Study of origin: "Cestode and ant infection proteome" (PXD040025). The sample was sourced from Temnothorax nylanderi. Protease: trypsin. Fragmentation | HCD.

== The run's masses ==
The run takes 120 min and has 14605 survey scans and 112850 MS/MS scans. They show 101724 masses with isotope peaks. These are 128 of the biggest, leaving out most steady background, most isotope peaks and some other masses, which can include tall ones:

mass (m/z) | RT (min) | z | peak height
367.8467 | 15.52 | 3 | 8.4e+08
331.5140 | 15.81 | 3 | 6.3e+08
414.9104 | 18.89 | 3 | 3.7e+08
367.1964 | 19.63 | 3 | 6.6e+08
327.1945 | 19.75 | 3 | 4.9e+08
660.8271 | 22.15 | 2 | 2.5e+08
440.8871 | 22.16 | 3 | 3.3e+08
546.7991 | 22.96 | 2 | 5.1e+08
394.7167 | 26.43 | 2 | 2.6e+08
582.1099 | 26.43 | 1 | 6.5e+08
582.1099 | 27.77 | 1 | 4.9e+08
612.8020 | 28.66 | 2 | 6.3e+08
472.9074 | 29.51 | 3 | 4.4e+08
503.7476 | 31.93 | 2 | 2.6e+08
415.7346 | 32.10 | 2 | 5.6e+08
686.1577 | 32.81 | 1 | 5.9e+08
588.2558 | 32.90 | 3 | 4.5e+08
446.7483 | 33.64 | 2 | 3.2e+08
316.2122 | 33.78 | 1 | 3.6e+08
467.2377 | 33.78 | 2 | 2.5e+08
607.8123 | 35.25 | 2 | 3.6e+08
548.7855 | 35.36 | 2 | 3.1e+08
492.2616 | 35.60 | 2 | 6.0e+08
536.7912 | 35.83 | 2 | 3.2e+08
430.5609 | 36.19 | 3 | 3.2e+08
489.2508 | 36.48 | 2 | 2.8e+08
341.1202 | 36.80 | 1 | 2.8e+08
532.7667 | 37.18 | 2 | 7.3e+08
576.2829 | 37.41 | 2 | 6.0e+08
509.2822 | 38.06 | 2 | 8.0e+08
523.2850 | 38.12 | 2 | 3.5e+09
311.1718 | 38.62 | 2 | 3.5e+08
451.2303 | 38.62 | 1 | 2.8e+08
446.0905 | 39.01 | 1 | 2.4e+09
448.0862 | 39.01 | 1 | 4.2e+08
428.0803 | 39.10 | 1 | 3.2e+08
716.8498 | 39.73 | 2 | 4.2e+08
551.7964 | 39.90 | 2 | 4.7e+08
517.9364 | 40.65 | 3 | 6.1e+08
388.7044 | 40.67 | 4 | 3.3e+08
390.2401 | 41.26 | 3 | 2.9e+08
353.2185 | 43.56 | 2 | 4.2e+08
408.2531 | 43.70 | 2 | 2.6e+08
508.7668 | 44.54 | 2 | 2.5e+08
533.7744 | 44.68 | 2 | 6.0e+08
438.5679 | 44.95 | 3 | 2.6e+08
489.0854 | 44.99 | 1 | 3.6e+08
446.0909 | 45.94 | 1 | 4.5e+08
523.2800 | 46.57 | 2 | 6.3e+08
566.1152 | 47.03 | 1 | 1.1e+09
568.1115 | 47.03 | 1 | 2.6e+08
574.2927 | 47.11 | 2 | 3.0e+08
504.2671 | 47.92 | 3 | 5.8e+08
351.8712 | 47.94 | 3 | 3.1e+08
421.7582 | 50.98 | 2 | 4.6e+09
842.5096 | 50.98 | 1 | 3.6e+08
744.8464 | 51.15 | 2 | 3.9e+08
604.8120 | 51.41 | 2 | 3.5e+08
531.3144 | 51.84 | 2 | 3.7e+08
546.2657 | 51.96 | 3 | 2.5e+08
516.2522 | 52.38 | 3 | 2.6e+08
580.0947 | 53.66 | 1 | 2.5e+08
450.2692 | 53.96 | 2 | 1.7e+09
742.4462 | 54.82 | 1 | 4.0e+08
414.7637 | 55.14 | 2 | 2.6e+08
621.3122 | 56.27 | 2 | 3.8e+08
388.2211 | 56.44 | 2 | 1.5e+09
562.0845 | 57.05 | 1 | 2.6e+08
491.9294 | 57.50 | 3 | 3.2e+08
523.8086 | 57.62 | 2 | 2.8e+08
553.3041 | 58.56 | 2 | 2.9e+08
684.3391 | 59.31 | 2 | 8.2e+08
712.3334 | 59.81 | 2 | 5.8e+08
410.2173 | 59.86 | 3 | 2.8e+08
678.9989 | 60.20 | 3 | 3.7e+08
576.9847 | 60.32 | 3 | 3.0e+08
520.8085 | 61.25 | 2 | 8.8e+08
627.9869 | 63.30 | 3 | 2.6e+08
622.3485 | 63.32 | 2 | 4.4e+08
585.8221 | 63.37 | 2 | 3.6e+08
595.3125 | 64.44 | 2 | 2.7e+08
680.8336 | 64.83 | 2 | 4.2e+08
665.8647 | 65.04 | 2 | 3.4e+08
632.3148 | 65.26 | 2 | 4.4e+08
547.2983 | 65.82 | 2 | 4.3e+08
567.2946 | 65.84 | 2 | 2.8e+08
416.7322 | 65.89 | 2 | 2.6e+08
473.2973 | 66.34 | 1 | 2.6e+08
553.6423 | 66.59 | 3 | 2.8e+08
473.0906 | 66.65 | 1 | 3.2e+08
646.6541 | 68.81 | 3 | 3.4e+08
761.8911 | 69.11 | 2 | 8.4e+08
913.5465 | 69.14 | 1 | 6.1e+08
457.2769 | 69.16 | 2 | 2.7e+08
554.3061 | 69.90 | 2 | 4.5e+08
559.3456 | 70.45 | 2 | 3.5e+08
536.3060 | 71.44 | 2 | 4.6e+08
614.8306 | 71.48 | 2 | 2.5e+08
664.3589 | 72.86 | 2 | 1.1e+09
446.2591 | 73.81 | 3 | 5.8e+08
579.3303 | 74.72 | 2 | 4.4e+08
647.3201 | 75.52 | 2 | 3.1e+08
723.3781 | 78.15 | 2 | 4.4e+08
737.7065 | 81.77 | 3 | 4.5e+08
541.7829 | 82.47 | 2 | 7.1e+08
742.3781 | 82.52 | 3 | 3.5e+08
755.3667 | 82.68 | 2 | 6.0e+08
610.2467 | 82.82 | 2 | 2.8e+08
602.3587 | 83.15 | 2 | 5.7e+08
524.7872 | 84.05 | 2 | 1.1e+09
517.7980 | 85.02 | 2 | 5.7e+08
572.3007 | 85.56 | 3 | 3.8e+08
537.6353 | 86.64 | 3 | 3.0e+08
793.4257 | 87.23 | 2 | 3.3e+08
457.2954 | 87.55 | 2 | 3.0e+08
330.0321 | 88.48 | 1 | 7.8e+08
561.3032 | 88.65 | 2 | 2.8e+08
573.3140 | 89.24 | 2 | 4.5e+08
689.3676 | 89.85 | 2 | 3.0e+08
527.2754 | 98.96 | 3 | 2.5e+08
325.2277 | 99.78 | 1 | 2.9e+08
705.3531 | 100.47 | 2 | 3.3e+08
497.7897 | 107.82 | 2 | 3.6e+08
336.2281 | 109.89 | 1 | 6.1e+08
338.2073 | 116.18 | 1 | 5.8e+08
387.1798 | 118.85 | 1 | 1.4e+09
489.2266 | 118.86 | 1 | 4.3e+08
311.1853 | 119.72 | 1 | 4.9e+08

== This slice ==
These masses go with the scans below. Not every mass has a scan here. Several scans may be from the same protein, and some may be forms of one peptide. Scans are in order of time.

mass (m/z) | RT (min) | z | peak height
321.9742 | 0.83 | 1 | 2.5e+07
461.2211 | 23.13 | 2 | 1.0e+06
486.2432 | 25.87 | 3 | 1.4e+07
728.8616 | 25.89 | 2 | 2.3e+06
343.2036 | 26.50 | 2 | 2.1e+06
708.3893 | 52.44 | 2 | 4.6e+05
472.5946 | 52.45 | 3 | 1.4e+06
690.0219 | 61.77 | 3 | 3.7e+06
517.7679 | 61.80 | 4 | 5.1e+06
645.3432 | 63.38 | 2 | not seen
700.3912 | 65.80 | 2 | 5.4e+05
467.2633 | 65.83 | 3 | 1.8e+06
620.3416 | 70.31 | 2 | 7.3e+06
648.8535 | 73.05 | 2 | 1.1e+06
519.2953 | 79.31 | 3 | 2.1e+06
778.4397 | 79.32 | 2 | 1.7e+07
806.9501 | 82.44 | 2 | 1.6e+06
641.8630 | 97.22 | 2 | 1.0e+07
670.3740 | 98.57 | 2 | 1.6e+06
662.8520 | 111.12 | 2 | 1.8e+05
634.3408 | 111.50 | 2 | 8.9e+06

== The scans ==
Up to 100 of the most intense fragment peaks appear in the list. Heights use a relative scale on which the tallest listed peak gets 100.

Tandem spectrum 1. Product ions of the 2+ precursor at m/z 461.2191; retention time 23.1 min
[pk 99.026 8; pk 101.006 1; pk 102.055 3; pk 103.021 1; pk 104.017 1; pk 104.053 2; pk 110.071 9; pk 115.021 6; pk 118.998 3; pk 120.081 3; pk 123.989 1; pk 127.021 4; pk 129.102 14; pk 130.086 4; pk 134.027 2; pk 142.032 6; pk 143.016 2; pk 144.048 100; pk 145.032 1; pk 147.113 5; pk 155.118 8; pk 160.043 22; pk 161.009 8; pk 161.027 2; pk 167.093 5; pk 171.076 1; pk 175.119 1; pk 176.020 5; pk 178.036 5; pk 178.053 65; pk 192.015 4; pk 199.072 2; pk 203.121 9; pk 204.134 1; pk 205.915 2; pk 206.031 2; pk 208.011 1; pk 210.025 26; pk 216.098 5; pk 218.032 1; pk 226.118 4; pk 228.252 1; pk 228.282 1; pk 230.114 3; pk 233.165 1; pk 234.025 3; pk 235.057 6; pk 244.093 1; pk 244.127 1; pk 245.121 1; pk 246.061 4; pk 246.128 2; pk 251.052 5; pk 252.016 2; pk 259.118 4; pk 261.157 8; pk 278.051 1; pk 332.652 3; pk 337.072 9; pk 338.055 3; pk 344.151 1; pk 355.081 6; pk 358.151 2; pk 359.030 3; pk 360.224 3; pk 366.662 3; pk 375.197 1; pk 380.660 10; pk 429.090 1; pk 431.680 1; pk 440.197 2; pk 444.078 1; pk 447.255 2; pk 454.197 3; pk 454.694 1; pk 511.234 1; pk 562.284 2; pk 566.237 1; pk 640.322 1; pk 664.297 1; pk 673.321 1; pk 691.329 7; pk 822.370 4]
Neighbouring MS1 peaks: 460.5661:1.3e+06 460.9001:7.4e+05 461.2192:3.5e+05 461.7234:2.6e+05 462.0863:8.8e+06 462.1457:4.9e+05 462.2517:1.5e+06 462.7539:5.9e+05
Best match: VMEDSVGGK
Match confidence: 90%
Could also be: none in contention
Peak annotations: 102.055 immonium E, 104.053 immonium M, 129.102 y1-H2O, 130.086 y1-NH3, 147.113 y1, 203.121 a2, 204.134 y2, 244.127 y3-NH3, 261.157 y3, 360.224 y4, 447.255 y5, 562.284 y6, 673.321 y7-H2O, 691.329 y7, 822.370 y8

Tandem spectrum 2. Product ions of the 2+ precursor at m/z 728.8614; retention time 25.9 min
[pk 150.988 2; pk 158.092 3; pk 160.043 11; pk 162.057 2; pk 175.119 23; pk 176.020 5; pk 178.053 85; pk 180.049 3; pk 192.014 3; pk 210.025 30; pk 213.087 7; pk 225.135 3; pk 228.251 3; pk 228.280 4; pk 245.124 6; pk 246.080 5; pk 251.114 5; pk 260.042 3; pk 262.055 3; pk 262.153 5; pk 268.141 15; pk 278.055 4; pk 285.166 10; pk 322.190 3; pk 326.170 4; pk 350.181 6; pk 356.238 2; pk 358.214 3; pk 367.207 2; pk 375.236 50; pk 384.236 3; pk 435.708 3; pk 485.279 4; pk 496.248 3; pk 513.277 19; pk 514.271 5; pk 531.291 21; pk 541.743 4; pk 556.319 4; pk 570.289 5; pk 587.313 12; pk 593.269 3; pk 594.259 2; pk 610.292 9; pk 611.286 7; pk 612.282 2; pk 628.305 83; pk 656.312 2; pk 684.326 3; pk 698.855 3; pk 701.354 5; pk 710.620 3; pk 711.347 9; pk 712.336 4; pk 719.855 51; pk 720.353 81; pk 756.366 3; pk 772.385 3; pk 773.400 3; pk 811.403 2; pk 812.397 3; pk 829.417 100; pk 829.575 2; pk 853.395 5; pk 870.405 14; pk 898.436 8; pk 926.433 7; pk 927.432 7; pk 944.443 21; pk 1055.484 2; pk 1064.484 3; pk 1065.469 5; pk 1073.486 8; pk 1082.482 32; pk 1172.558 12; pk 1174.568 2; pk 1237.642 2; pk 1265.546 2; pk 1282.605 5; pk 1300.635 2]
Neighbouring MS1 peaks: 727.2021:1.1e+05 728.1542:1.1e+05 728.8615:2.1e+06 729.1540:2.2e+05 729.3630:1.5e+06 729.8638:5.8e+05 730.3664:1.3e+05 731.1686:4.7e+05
Best match: QRVEN(+0.98)GANPDLSR
Match confidence: 99%
Could also be: none in contention
Peak annotations: 158.092 y1-NH3, 175.119 y1, 213.087 int PD, 245.124 y2-NH3, 262.153 y2, 268.141 b2-NH3, 285.166 b2, 326.170 int PDL, 356.238 a3, 358.214 y3-NH3, 367.207 b3-NH3, 375.236 y3, 384.236 b3, 435.708 b8++, 496.248 b4-NH3, 513.277 b4, 541.743 b10++, 570.289 y5-NH3, 587.313 y5, 610.292 b5-H2O, 611.286 b5-NH3, 628.305 b5, 656.312 y12-NH3++, 684.326 y6-NH3, 701.354 y6, 719.855 precursor-H2O++, 720.353 precursor-NH3++, 756.366 b7, 772.385 y7, 811.403 y8-H2O, 812.397 y8-NH3, 829.417 y8, 853.395 b8-NH3, 870.405 b8, 926.433 y9-H2O, 927.432 y9-NH3, 944.443 y9, 1055.484 y10-H2O, 1064.484 b10-H2O, 1065.469 b10-NH3, 1073.486 y10, 1082.482 b10, 1172.558 y11, 1282.605 b12

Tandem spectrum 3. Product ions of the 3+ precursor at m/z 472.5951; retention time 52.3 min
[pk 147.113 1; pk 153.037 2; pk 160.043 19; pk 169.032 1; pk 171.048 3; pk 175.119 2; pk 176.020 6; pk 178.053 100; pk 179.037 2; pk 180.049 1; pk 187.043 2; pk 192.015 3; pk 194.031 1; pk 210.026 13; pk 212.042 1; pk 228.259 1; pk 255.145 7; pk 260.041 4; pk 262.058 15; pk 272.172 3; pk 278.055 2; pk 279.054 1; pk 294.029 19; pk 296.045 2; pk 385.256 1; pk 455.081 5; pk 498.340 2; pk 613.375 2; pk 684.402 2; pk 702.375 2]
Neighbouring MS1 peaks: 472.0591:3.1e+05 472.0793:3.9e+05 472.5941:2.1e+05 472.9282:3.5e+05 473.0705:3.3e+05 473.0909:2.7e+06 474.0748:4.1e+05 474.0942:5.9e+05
Best match: KLGSM(+15.99)QAADIIPR
Match confidence: 90%
Could also be: none in contention
Peak annotations: 175.119 y1, 255.145 y2-NH3, 272.172 y2, 385.256 y3, 498.340 y4, 684.402 y6

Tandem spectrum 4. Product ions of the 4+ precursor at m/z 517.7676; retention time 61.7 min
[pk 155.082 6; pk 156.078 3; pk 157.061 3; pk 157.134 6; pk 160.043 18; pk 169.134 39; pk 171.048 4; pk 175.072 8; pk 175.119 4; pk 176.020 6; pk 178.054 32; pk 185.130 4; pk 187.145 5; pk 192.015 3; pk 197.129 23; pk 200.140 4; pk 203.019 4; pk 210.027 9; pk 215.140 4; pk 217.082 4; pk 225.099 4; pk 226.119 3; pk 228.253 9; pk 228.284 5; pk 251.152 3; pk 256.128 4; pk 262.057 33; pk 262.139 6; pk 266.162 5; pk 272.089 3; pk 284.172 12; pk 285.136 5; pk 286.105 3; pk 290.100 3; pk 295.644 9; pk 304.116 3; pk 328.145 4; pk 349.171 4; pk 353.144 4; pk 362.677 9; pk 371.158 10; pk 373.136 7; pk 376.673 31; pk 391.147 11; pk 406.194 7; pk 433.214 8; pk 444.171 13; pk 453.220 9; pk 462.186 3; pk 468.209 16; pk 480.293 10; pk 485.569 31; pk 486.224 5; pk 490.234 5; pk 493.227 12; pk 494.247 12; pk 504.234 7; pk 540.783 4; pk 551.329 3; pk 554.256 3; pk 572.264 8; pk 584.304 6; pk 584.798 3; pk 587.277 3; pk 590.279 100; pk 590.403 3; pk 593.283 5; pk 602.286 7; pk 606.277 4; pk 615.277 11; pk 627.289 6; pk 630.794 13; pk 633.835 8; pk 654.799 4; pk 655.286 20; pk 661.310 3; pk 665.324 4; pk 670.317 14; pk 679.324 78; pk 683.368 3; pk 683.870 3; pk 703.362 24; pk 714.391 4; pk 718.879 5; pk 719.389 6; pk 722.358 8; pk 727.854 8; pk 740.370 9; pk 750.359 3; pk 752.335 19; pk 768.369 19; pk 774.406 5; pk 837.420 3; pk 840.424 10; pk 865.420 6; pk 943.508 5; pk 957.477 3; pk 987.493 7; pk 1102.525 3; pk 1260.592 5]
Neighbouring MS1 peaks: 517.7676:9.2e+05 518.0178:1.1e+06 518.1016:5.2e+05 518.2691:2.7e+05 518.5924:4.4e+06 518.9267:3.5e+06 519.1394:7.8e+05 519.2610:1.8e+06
Best match: SSDTLQAVVSHTQYAPVHK
Match confidence: 90%
Could also be: none in contention
Peak annotations: 157.061 b2-H2O, 175.072 b2, 266.162 y2-H2O, 272.089 b3-H2O, 284.172 y2, 290.100 b3, 373.136 b4-H2O, 391.147 b4, 480.293 y4, 486.224 b5-H2O, 504.234 b5, 540.783 y9++, 551.329 y5, 584.304 y10++, 633.835 y11++, 683.368 y12++, 683.870 y12++ isotope, 714.391 y6, 718.879 y13++, 750.359 b14-H2O++, 774.406 y14-NH3++, 943.508 y8

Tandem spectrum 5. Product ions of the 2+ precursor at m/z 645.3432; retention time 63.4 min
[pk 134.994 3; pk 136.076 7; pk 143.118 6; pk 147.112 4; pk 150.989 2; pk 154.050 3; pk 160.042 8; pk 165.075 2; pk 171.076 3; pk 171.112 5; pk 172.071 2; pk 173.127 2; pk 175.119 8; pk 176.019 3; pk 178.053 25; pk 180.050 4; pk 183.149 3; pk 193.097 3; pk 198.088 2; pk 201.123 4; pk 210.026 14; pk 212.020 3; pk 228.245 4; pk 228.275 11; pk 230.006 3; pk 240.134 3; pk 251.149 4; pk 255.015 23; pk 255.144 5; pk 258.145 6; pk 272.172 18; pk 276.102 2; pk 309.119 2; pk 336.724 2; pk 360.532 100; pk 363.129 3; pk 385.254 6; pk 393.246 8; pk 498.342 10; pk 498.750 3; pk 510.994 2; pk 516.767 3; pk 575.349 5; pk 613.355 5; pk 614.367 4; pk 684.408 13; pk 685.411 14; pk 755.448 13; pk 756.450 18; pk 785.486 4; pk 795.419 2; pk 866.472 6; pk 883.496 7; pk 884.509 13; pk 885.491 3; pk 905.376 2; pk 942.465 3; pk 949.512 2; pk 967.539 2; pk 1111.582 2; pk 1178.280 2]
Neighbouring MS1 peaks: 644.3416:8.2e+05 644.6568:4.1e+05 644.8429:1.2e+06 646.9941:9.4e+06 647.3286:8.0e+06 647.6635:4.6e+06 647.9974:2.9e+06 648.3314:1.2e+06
Best match: LGSM(+15.99)QAADIIPR at M+2
Match confidence: 99%
Could also be: none in contention
Peak annotations: 143.118 a2, 171.112 b2, 175.119 y1, 240.134 b3-H2O, 255.144 y2-NH3, 258.145 b3, 272.172 y2, 385.254 y3, 498.342 y4, 613.355 y5, 684.408 y6, 685.411 y6 isotope, 755.448 y7, 756.450 y7 isotope, 866.472 y8-NH3, 883.496 y8

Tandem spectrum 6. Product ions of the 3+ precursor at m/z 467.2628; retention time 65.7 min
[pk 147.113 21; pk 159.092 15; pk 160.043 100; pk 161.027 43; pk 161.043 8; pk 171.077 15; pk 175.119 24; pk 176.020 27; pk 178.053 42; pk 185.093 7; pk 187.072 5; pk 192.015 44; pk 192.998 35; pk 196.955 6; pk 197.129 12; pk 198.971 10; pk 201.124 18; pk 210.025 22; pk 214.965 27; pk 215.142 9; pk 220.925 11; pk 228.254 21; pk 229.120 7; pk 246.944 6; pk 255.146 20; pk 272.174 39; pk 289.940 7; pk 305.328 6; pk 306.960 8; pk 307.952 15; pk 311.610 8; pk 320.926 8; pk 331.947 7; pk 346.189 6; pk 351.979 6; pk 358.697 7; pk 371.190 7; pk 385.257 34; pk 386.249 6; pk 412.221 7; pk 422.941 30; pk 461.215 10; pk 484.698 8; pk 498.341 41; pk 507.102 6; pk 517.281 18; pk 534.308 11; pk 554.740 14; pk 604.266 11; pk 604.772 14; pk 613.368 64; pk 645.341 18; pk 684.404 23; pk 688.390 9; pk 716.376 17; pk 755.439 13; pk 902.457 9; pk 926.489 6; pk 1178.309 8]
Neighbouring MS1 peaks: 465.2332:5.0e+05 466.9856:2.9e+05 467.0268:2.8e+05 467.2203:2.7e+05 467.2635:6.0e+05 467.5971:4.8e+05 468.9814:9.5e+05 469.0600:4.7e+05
Against scan 3, this peptide measures about 16.00 Da lighter. The peaks in common include that scan's y1, y2, y3, y4 and y6.
Best match: KLGSMQAADIIPR
Match confidence: 99%
Could also be: none in contention
Peak annotations: 175.119 y1, 255.146 y2-NH3, 272.174 y2, 358.697 b7++, 371.190 int AADI, 385.257 y3, 498.341 y4, 517.281 b5, 613.368 y5, 645.341 b6, 684.404 y6, 716.376 b7, 755.439 y7

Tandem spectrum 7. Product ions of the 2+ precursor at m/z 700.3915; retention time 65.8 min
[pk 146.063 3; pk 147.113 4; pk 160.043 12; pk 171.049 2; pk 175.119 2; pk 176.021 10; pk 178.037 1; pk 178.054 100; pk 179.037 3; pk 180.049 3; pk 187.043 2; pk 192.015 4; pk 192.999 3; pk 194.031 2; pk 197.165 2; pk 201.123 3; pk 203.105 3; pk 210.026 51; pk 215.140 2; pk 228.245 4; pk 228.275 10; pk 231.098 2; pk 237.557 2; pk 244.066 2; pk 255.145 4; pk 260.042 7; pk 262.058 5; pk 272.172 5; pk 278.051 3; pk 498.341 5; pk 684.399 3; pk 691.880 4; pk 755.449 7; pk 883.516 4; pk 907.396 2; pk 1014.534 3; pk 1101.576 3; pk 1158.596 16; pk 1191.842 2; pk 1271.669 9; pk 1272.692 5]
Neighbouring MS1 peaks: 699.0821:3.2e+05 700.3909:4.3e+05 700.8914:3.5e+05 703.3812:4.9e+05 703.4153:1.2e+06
The same neutral mass as scan 6, in a different charge state and at about the same time. Recurring here: that scan's y1, y2, y4, y6 and y7.
Best match: KLGSMQAADIIPR
Match confidence: 99%
Could also be: none in contention
Peak annotations: 175.119 y1, 255.145 y2-NH3, 272.172 y2, 498.341 y4, 684.399 y6, 691.880 precursor-NH3++, 755.449 y7, 883.516 y8, 1014.534 y9, 1101.576 y10, 1158.596 y11, 1271.669 y12

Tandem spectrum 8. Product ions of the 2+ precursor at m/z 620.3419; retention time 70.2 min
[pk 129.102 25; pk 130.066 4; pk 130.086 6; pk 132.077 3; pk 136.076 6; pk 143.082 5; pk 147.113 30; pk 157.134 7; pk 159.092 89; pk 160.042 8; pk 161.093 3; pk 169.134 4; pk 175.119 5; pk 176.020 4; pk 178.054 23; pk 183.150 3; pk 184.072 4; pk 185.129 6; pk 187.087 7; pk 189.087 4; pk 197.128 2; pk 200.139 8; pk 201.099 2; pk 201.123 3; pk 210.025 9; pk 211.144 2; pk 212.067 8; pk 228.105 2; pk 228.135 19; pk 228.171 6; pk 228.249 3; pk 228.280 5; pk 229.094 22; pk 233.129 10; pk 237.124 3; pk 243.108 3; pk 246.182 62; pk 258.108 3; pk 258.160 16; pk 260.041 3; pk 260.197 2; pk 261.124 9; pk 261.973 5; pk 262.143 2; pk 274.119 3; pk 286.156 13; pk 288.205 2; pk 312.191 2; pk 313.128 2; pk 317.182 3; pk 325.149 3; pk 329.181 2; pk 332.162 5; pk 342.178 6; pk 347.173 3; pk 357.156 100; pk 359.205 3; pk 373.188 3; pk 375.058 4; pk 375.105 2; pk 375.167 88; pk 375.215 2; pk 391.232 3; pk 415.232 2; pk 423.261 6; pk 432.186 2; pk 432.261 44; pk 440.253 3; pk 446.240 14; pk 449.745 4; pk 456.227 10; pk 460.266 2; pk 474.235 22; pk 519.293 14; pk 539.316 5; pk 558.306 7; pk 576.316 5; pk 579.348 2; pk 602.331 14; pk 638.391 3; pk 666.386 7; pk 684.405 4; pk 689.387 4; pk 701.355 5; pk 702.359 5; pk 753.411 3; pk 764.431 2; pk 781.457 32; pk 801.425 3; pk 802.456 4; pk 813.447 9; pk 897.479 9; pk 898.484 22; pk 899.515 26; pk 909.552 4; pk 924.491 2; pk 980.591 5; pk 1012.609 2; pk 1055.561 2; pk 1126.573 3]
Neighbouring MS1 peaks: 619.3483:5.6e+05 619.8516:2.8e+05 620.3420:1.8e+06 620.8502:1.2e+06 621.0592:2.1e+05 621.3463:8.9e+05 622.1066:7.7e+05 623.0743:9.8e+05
Best match: LANQFSGVYIK
Match confidence: 90%
Could also be: none in contention
Peak annotations: 129.102 y1-H2O, 130.086 y1-NH3, 136.076 immonium Y, 147.113 y1, 157.134 a2, 185.129 b2, 260.197 y2, 423.261 y3, 579.348 y5, 666.386 y6, 813.447 y7, 924.491 y8-NH3, 1055.561 y9, 1126.573 y10
Probably mixed in: NNLPLTQVVDK (2+, m/z 620.85): 229.094 b2, 342.178 b3, 689.387 y6, 899.515 y8, 1012.609 y9

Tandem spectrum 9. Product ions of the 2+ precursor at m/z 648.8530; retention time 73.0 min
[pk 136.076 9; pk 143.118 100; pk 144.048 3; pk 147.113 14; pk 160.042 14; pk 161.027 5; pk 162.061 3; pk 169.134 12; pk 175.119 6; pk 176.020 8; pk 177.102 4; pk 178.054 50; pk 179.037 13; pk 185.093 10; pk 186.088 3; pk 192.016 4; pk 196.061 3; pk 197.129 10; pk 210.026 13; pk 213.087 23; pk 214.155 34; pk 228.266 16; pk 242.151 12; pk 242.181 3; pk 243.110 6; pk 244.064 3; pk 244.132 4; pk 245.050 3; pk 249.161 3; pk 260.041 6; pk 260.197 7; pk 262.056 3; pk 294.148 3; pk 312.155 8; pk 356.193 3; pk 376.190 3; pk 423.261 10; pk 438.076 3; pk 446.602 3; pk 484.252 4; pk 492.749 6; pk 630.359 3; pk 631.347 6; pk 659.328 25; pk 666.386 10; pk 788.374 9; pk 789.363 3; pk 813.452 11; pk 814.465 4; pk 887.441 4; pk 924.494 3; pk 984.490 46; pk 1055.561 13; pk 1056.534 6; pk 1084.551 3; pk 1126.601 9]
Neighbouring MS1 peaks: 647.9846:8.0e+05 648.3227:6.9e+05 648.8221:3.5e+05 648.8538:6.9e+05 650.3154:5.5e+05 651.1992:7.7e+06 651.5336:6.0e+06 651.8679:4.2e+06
Against scan 8, the neutral mass is about 57.02 Da heavier. Shared peaks include scan 8's y1, y2, y3, y6, y7 and y9. Moved by the same mass: that scan's b2 to 242.151.
Best match: (+57.02)-LANQFSGVYIK
Match confidence: 90%
Could also be: none in contention
Peak annotations: 136.076 immonium Y, 143.118 a1, 147.113 y1, 214.155 a2, 242.151 b2, 244.132 int SGV, 260.197 y2, 356.193 b3, 423.261 y3, 484.252 b4, 666.386 y6, 813.452 y7, 924.494 y8-NH3, 1055.561 y9, 1126.601 y10

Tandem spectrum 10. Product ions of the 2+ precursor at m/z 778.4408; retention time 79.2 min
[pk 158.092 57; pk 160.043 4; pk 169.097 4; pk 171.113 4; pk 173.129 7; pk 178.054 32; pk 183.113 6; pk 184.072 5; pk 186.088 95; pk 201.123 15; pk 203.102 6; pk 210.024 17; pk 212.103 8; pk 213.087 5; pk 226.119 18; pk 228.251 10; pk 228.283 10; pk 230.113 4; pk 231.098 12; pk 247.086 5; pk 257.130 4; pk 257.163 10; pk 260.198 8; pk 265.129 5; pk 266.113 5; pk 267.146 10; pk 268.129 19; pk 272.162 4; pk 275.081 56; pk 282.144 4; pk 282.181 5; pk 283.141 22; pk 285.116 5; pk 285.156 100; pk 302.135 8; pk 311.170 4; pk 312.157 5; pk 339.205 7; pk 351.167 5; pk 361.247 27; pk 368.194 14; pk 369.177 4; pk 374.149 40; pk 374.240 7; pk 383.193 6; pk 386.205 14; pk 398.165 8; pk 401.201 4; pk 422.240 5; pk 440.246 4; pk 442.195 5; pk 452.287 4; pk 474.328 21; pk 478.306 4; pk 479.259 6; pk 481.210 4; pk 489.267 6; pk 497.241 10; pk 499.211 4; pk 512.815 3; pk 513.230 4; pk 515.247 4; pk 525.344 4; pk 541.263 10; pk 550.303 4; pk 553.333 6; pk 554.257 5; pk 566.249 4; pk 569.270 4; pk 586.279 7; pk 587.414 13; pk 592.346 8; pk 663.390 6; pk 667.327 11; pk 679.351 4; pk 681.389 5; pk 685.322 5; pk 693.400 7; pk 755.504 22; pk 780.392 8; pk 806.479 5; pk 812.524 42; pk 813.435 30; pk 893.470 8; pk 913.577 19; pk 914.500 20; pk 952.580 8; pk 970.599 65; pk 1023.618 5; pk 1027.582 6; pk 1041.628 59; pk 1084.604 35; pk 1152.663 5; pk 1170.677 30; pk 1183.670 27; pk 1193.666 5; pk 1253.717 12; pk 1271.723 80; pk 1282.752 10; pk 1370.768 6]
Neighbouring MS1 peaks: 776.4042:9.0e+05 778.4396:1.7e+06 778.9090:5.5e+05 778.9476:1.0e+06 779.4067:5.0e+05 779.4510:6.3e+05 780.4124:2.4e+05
Best match: NAVTEAGTGPALITIK
Match confidence: 99%
Could also be: none in contention
Peak annotations: 158.092 a2, 169.097 int PA, 171.113 int AV, 173.129 int VT-CO, 183.113 int VT-H2O, 186.088 b2, 201.123 int VT, 203.102 int TE-CO, 212.103 int AGT-H2O, 213.087 int TE-H2O, 226.119 int GPA, 230.113 int AGT, 231.098 int TE, 257.163 a3, 260.198 y2, 267.146 b3-H2O, 268.129 b3-NH3, 272.162 int AVT, 282.181 int PAL, 285.156 b3, 302.135 int TEA, 339.205 int GPAL, 361.247 y3, 368.194 b4-H2O, 369.177 b4-NH3, 386.205 b4, 401.201 int AVTE, 474.328 y4, 497.241 b5-H2O, 515.247 b5, 586.279 b6, 587.414 y5, 755.504 y7, 812.524 y8, 913.577 y9, 952.580 y10-H2O, 970.599 y10, 1023.618 y11-H2O, 1041.628 y11, 1152.663 y12-H2O, 1170.677 y12, 1253.717 y13-H2O, 1271.723 y13
Probably mixed in: NC(+57.02)VVGITPNIDNIK (2+, m/z 778.91): 275.081 b2, 374.149 b3, 374.240 y3, 489.267 y4, 914.500 y8, 1027.582 y9, 1084.604 y10, 1183.670 y11

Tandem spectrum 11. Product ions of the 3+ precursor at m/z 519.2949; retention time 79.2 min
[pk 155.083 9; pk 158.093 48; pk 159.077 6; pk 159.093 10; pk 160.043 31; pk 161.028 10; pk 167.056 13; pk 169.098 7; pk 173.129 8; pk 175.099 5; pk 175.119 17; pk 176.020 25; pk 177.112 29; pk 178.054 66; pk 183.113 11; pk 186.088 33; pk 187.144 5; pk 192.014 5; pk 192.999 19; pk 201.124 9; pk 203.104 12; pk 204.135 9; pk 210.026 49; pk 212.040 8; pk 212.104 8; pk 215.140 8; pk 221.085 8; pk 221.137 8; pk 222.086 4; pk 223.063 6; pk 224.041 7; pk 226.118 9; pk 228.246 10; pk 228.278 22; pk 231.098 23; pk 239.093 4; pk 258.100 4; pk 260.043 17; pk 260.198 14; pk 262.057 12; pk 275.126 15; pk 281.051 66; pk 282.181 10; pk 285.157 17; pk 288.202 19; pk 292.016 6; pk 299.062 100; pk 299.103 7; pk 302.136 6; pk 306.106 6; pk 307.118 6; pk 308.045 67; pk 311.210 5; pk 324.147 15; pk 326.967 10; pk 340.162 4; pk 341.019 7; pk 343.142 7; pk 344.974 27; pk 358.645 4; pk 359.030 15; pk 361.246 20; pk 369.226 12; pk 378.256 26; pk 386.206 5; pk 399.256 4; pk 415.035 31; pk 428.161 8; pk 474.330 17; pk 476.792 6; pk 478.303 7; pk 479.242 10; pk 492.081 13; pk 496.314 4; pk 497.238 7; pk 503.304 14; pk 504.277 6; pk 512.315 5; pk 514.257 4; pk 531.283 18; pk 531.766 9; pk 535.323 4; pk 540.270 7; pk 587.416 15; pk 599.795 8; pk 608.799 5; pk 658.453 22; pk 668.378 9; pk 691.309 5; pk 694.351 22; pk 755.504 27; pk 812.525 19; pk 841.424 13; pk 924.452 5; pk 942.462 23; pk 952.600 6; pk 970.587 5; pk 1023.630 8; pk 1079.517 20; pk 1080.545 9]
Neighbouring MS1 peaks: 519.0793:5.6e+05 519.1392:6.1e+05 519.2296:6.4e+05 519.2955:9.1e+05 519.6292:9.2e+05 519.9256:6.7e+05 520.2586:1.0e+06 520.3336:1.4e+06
The same neutral mass as scan 10, in a different charge state and at about the same time. The peaks in common include that scan's b4, y2, y3, y4, y5, y7, y8 and y10.
Best match: NAVTEAGTGPALITIK
Match confidence: 99%
Could also be: none in contention
Peak annotations: 158.093 a2, 186.088 b2, 226.118 int GPA, 260.198 y2, 282.181 int PAL, 285.157 b3, 302.136 int TEA, 361.246 y3, 378.256 y7++, 386.206 b4, 474.330 y4, 476.792 y10-H2O++, 496.314 int PALIT, 497.238 b5-H2O, 512.315 y11-H2O++, 587.416 y5, 658.453 y6, 755.504 y7, 812.525 y8, 970.587 y10, 1023.630 y11-H2O

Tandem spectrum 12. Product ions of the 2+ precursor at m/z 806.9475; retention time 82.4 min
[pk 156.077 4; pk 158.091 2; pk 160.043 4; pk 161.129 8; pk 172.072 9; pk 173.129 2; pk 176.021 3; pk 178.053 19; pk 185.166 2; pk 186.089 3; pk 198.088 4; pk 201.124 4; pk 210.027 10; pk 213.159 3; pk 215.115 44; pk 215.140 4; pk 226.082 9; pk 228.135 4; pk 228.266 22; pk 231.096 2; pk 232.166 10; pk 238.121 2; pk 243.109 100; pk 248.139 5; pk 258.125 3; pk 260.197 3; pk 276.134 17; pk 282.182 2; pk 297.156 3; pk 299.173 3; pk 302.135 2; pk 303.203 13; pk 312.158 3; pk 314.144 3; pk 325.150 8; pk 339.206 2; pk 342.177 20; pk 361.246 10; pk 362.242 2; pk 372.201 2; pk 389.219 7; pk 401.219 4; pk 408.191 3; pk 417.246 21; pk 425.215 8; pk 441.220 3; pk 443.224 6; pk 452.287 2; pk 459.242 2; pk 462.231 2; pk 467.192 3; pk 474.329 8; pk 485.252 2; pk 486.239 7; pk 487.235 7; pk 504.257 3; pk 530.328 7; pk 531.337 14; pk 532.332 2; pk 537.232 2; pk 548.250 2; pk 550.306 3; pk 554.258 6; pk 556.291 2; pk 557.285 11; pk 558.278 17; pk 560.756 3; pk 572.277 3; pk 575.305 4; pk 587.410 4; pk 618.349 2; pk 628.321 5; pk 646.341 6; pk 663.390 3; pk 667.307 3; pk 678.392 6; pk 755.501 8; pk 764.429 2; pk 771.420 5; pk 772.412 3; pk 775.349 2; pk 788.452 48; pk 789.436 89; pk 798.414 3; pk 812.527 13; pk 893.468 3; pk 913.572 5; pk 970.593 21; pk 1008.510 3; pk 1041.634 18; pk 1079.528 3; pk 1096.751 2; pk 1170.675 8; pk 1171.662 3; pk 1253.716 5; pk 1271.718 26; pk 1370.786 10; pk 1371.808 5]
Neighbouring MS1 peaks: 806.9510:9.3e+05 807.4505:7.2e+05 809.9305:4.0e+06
Compared with scan 10, the neutral mass is about 57.01 Da heavier. Shared peaks include scan 10's y5, y7, y8, y9, y10, y11, y12 and y13. Moved by the same mass: scan 10's b3 to 342.177, b4 to 443.224.
Best match: (+57.02)-NAVTEAGTGPALITIK
Match confidence: 85%
Could also be: none in contention
Peak annotations: 172.072 b1, 173.129 int VT-CO, 201.124 int VT, 215.115 a2, 215.140 int IT, 226.082 b2-NH3, 231.096 int TE, 243.109 b2, 260.197 y2, 282.182 int PAL, 302.135 int TEA, 325.150 b3-NH3, 342.177 b3, 361.246 y3, 425.215 b4-H2O, 443.224 b4, 474.329 y4, 554.258 b5-H2O, 572.277 b5, 587.410 y5, 755.501 y7, 812.527 y8, 913.572 y9, 970.593 y10, 1041.634 y11, 1170.675 y12, 1253.716 y13-H2O, 1271.718 y13, 1370.786 y14

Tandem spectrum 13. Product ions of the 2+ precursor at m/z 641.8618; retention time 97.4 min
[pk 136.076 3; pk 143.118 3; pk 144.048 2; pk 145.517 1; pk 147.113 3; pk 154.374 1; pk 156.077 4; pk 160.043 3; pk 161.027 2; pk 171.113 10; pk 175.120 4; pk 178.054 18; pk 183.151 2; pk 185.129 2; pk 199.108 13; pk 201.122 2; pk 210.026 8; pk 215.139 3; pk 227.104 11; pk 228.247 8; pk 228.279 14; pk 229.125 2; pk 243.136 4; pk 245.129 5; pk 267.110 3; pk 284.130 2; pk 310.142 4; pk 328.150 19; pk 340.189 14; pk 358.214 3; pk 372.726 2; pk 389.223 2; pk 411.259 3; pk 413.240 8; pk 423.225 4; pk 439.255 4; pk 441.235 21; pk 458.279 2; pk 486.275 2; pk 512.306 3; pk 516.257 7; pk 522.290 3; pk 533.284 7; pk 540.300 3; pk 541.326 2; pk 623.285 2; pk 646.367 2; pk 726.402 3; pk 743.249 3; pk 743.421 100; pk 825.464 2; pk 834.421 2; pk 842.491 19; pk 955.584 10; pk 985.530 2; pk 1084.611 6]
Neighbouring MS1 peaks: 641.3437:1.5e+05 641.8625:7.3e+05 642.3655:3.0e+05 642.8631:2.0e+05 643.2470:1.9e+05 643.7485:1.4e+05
Best match: TPELVPFPNLR
Match confidence: 99%
Could also be: none in contention
Peak annotations: 171.113 a2, 175.120 y1, 199.108 b2, 215.139 int EL-CO, 227.104 int PE, 243.136 int EL, 245.129 int PF, 310.142 b3-H2O, 328.150 b3, 340.189 int PEL, 413.240 y7-NH3++, 423.225 b4-H2O, 439.255 int PELV, 441.235 b4, 512.306 a5, 522.290 b5-H2O, 540.300 b5, 646.367 y5, 726.402 y6-NH3, 743.421 y6, 825.464 y7-NH3, 842.491 y7, 955.584 y8, 1084.611 y9

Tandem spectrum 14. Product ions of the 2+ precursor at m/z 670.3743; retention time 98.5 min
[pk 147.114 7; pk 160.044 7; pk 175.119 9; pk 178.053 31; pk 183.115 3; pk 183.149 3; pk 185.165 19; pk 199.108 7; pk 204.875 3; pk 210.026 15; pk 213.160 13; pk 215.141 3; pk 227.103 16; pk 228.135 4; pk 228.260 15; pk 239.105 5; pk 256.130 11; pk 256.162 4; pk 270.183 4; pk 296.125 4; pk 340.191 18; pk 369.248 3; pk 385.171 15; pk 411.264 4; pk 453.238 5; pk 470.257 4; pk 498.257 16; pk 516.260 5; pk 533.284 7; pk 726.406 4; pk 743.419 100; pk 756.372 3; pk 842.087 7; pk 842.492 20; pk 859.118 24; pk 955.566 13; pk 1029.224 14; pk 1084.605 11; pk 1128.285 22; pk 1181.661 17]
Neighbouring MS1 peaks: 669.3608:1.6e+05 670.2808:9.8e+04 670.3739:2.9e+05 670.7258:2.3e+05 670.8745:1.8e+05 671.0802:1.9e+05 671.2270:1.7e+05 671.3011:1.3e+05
Against scan 13, this peptide measures about 57.02 Da heavier. The peaks in common include that scan's y1, y6, y7, y8 and y9. Shifted by that mass: that scan's b2 to 256.130, b3 to 385.171, b4 to 498.257.
Best match: (+57.02)-TPELVPFPNLR
Match confidence: 90%
Could also be: none in contention
Peak annotations: 175.119 y1, 185.165 int LV-CO, 199.108 int PE-CO, 213.160 int LV, 227.103 int PE, 228.135 a2, 256.130 b2, 385.171 b3, 470.257 a4, 498.257 b4, 726.406 y6-NH3, 743.419 y6, 842.492 y7, 955.566 y8, 1084.605 y9, 1181.661 y10

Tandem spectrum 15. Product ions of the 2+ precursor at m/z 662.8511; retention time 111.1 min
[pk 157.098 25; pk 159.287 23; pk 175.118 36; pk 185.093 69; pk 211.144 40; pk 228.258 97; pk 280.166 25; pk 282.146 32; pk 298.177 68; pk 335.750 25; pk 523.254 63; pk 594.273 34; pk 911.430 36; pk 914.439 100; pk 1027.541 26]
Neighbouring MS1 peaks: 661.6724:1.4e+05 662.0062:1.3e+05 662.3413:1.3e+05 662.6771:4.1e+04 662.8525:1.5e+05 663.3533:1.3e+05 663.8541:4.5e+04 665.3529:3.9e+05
Best match: SPILPFFFGD(+57.02)K
Match confidence: 35%
Could also be: none in contention
Peak annotations: 157.098 a2, 185.093 b2, 211.144 int PI, 280.166 b3-H2O, 298.177 b3, 523.254 y4, 914.439 y7, 1027.541 y8

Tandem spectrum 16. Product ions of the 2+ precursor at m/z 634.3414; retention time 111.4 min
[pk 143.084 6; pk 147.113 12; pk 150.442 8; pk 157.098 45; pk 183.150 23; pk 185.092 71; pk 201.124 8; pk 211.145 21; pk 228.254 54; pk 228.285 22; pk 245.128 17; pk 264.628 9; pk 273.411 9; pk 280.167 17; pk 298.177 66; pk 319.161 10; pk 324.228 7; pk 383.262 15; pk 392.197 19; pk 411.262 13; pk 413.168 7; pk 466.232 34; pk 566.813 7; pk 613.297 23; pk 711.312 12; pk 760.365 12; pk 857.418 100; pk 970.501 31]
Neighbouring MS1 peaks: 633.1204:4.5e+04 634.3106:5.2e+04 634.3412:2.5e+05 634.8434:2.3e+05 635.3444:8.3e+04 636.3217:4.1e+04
Best match: SPILPFFFGDK
Match confidence: 99%
Could also be: none in contention
Peak annotations: 147.113 y1, 157.098 a2, 183.150 int PI-CO, 185.092 b2, 211.145 int PI, 245.128 int PF, 280.167 b3-H2O, 298.177 b3, 319.161 y3, 324.228 int PIL, 383.262 a4, 392.197 int PFF, 411.262 b4, 466.232 y4, 613.297 y5, 711.312 int PFFFGD, 760.365 y6, 857.418 y7, 970.501 y8

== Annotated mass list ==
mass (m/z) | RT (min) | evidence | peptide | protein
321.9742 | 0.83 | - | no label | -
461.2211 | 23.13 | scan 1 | VMEDSVGGK | Vitellogenin (A0A4S2JB42)
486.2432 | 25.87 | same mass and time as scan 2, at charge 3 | QRVEN(+0.98)GANPDLSR | Vitellogenin (A0A4S2JB42)
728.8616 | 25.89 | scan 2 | QRVEN(+0.98)GANPDLSR | Vitellogenin (A0A4S2JB42)
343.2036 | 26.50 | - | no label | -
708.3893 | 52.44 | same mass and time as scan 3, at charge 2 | KLGSM(+15.99)QAADIIPR | Vitellogenin (A0A4S2JB42)
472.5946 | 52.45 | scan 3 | KLGSM(+15.99)QAADIIPR | Vitellogenin (A0A4S2JB42)
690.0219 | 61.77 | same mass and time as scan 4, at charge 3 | SSDTLQAVVSHTQYAPVHK | Vitellogenin (A0A4S2JB42)
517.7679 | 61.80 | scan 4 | SSDTLQAVVSHTQYAPVHK | Vitellogenin (A0A4S2JB42)
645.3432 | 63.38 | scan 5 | LGSM(+15.99)QAADIIPR at M+2 | Vitellogenin (A0A4S2JB42)
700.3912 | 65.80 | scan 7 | KLGSMQAADIIPR | Vitellogenin (A0A4S2JB42)
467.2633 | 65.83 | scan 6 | KLGSMQAADIIPR | Vitellogenin (A0A4S2JB42)
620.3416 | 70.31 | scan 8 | LANQFSGVYIK | Vitellogenin (A0A4S2JB42)
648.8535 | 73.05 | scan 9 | (+57.02)-LANQFSGVYIK | Vitellogenin (A0A4S2JB42)
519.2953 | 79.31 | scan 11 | NAVTEAGTGPALITIK | Vitellogenin (A0A4S2JB42)
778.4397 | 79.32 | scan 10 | NAVTEAGTGPALITIK | Vitellogenin (A0A4S2JB42)
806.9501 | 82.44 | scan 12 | (+57.02)-NAVTEAGTGPALITIK | Vitellogenin (A0A4S2JB42)
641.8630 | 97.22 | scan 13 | TPELVPFPNLR | Vitellogenin (A0A4S2JB42)
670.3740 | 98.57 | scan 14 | (+57.02)-TPELVPFPNLR | Vitellogenin (A0A4S2JB42)
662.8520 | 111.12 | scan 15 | SPILPFFFGD(+57.02)K (only a guess) | Vitellogenin (A0A4S2JB42), if the peptide is right
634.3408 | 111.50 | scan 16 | SPILPFFFGDK | Vitellogenin (A0A4S2JB42)

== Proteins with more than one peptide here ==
- Scans 1, 2, 3, 4, 5, 6, 7, 8, 9, 10, 11, 12, 13, 14 and 16: 9 peptides of Vitellogenin (DBV15_01195, A0A4S2JB42, Temnothorax longispinosus). These scans cover residues 2896-2908, 2973-2983, 2992-3010, 3098-3106, 3124-3134, 3319-3329, 3423-3438 and 3445-3457 of its 4541 residues. Scan 15 may belong here too.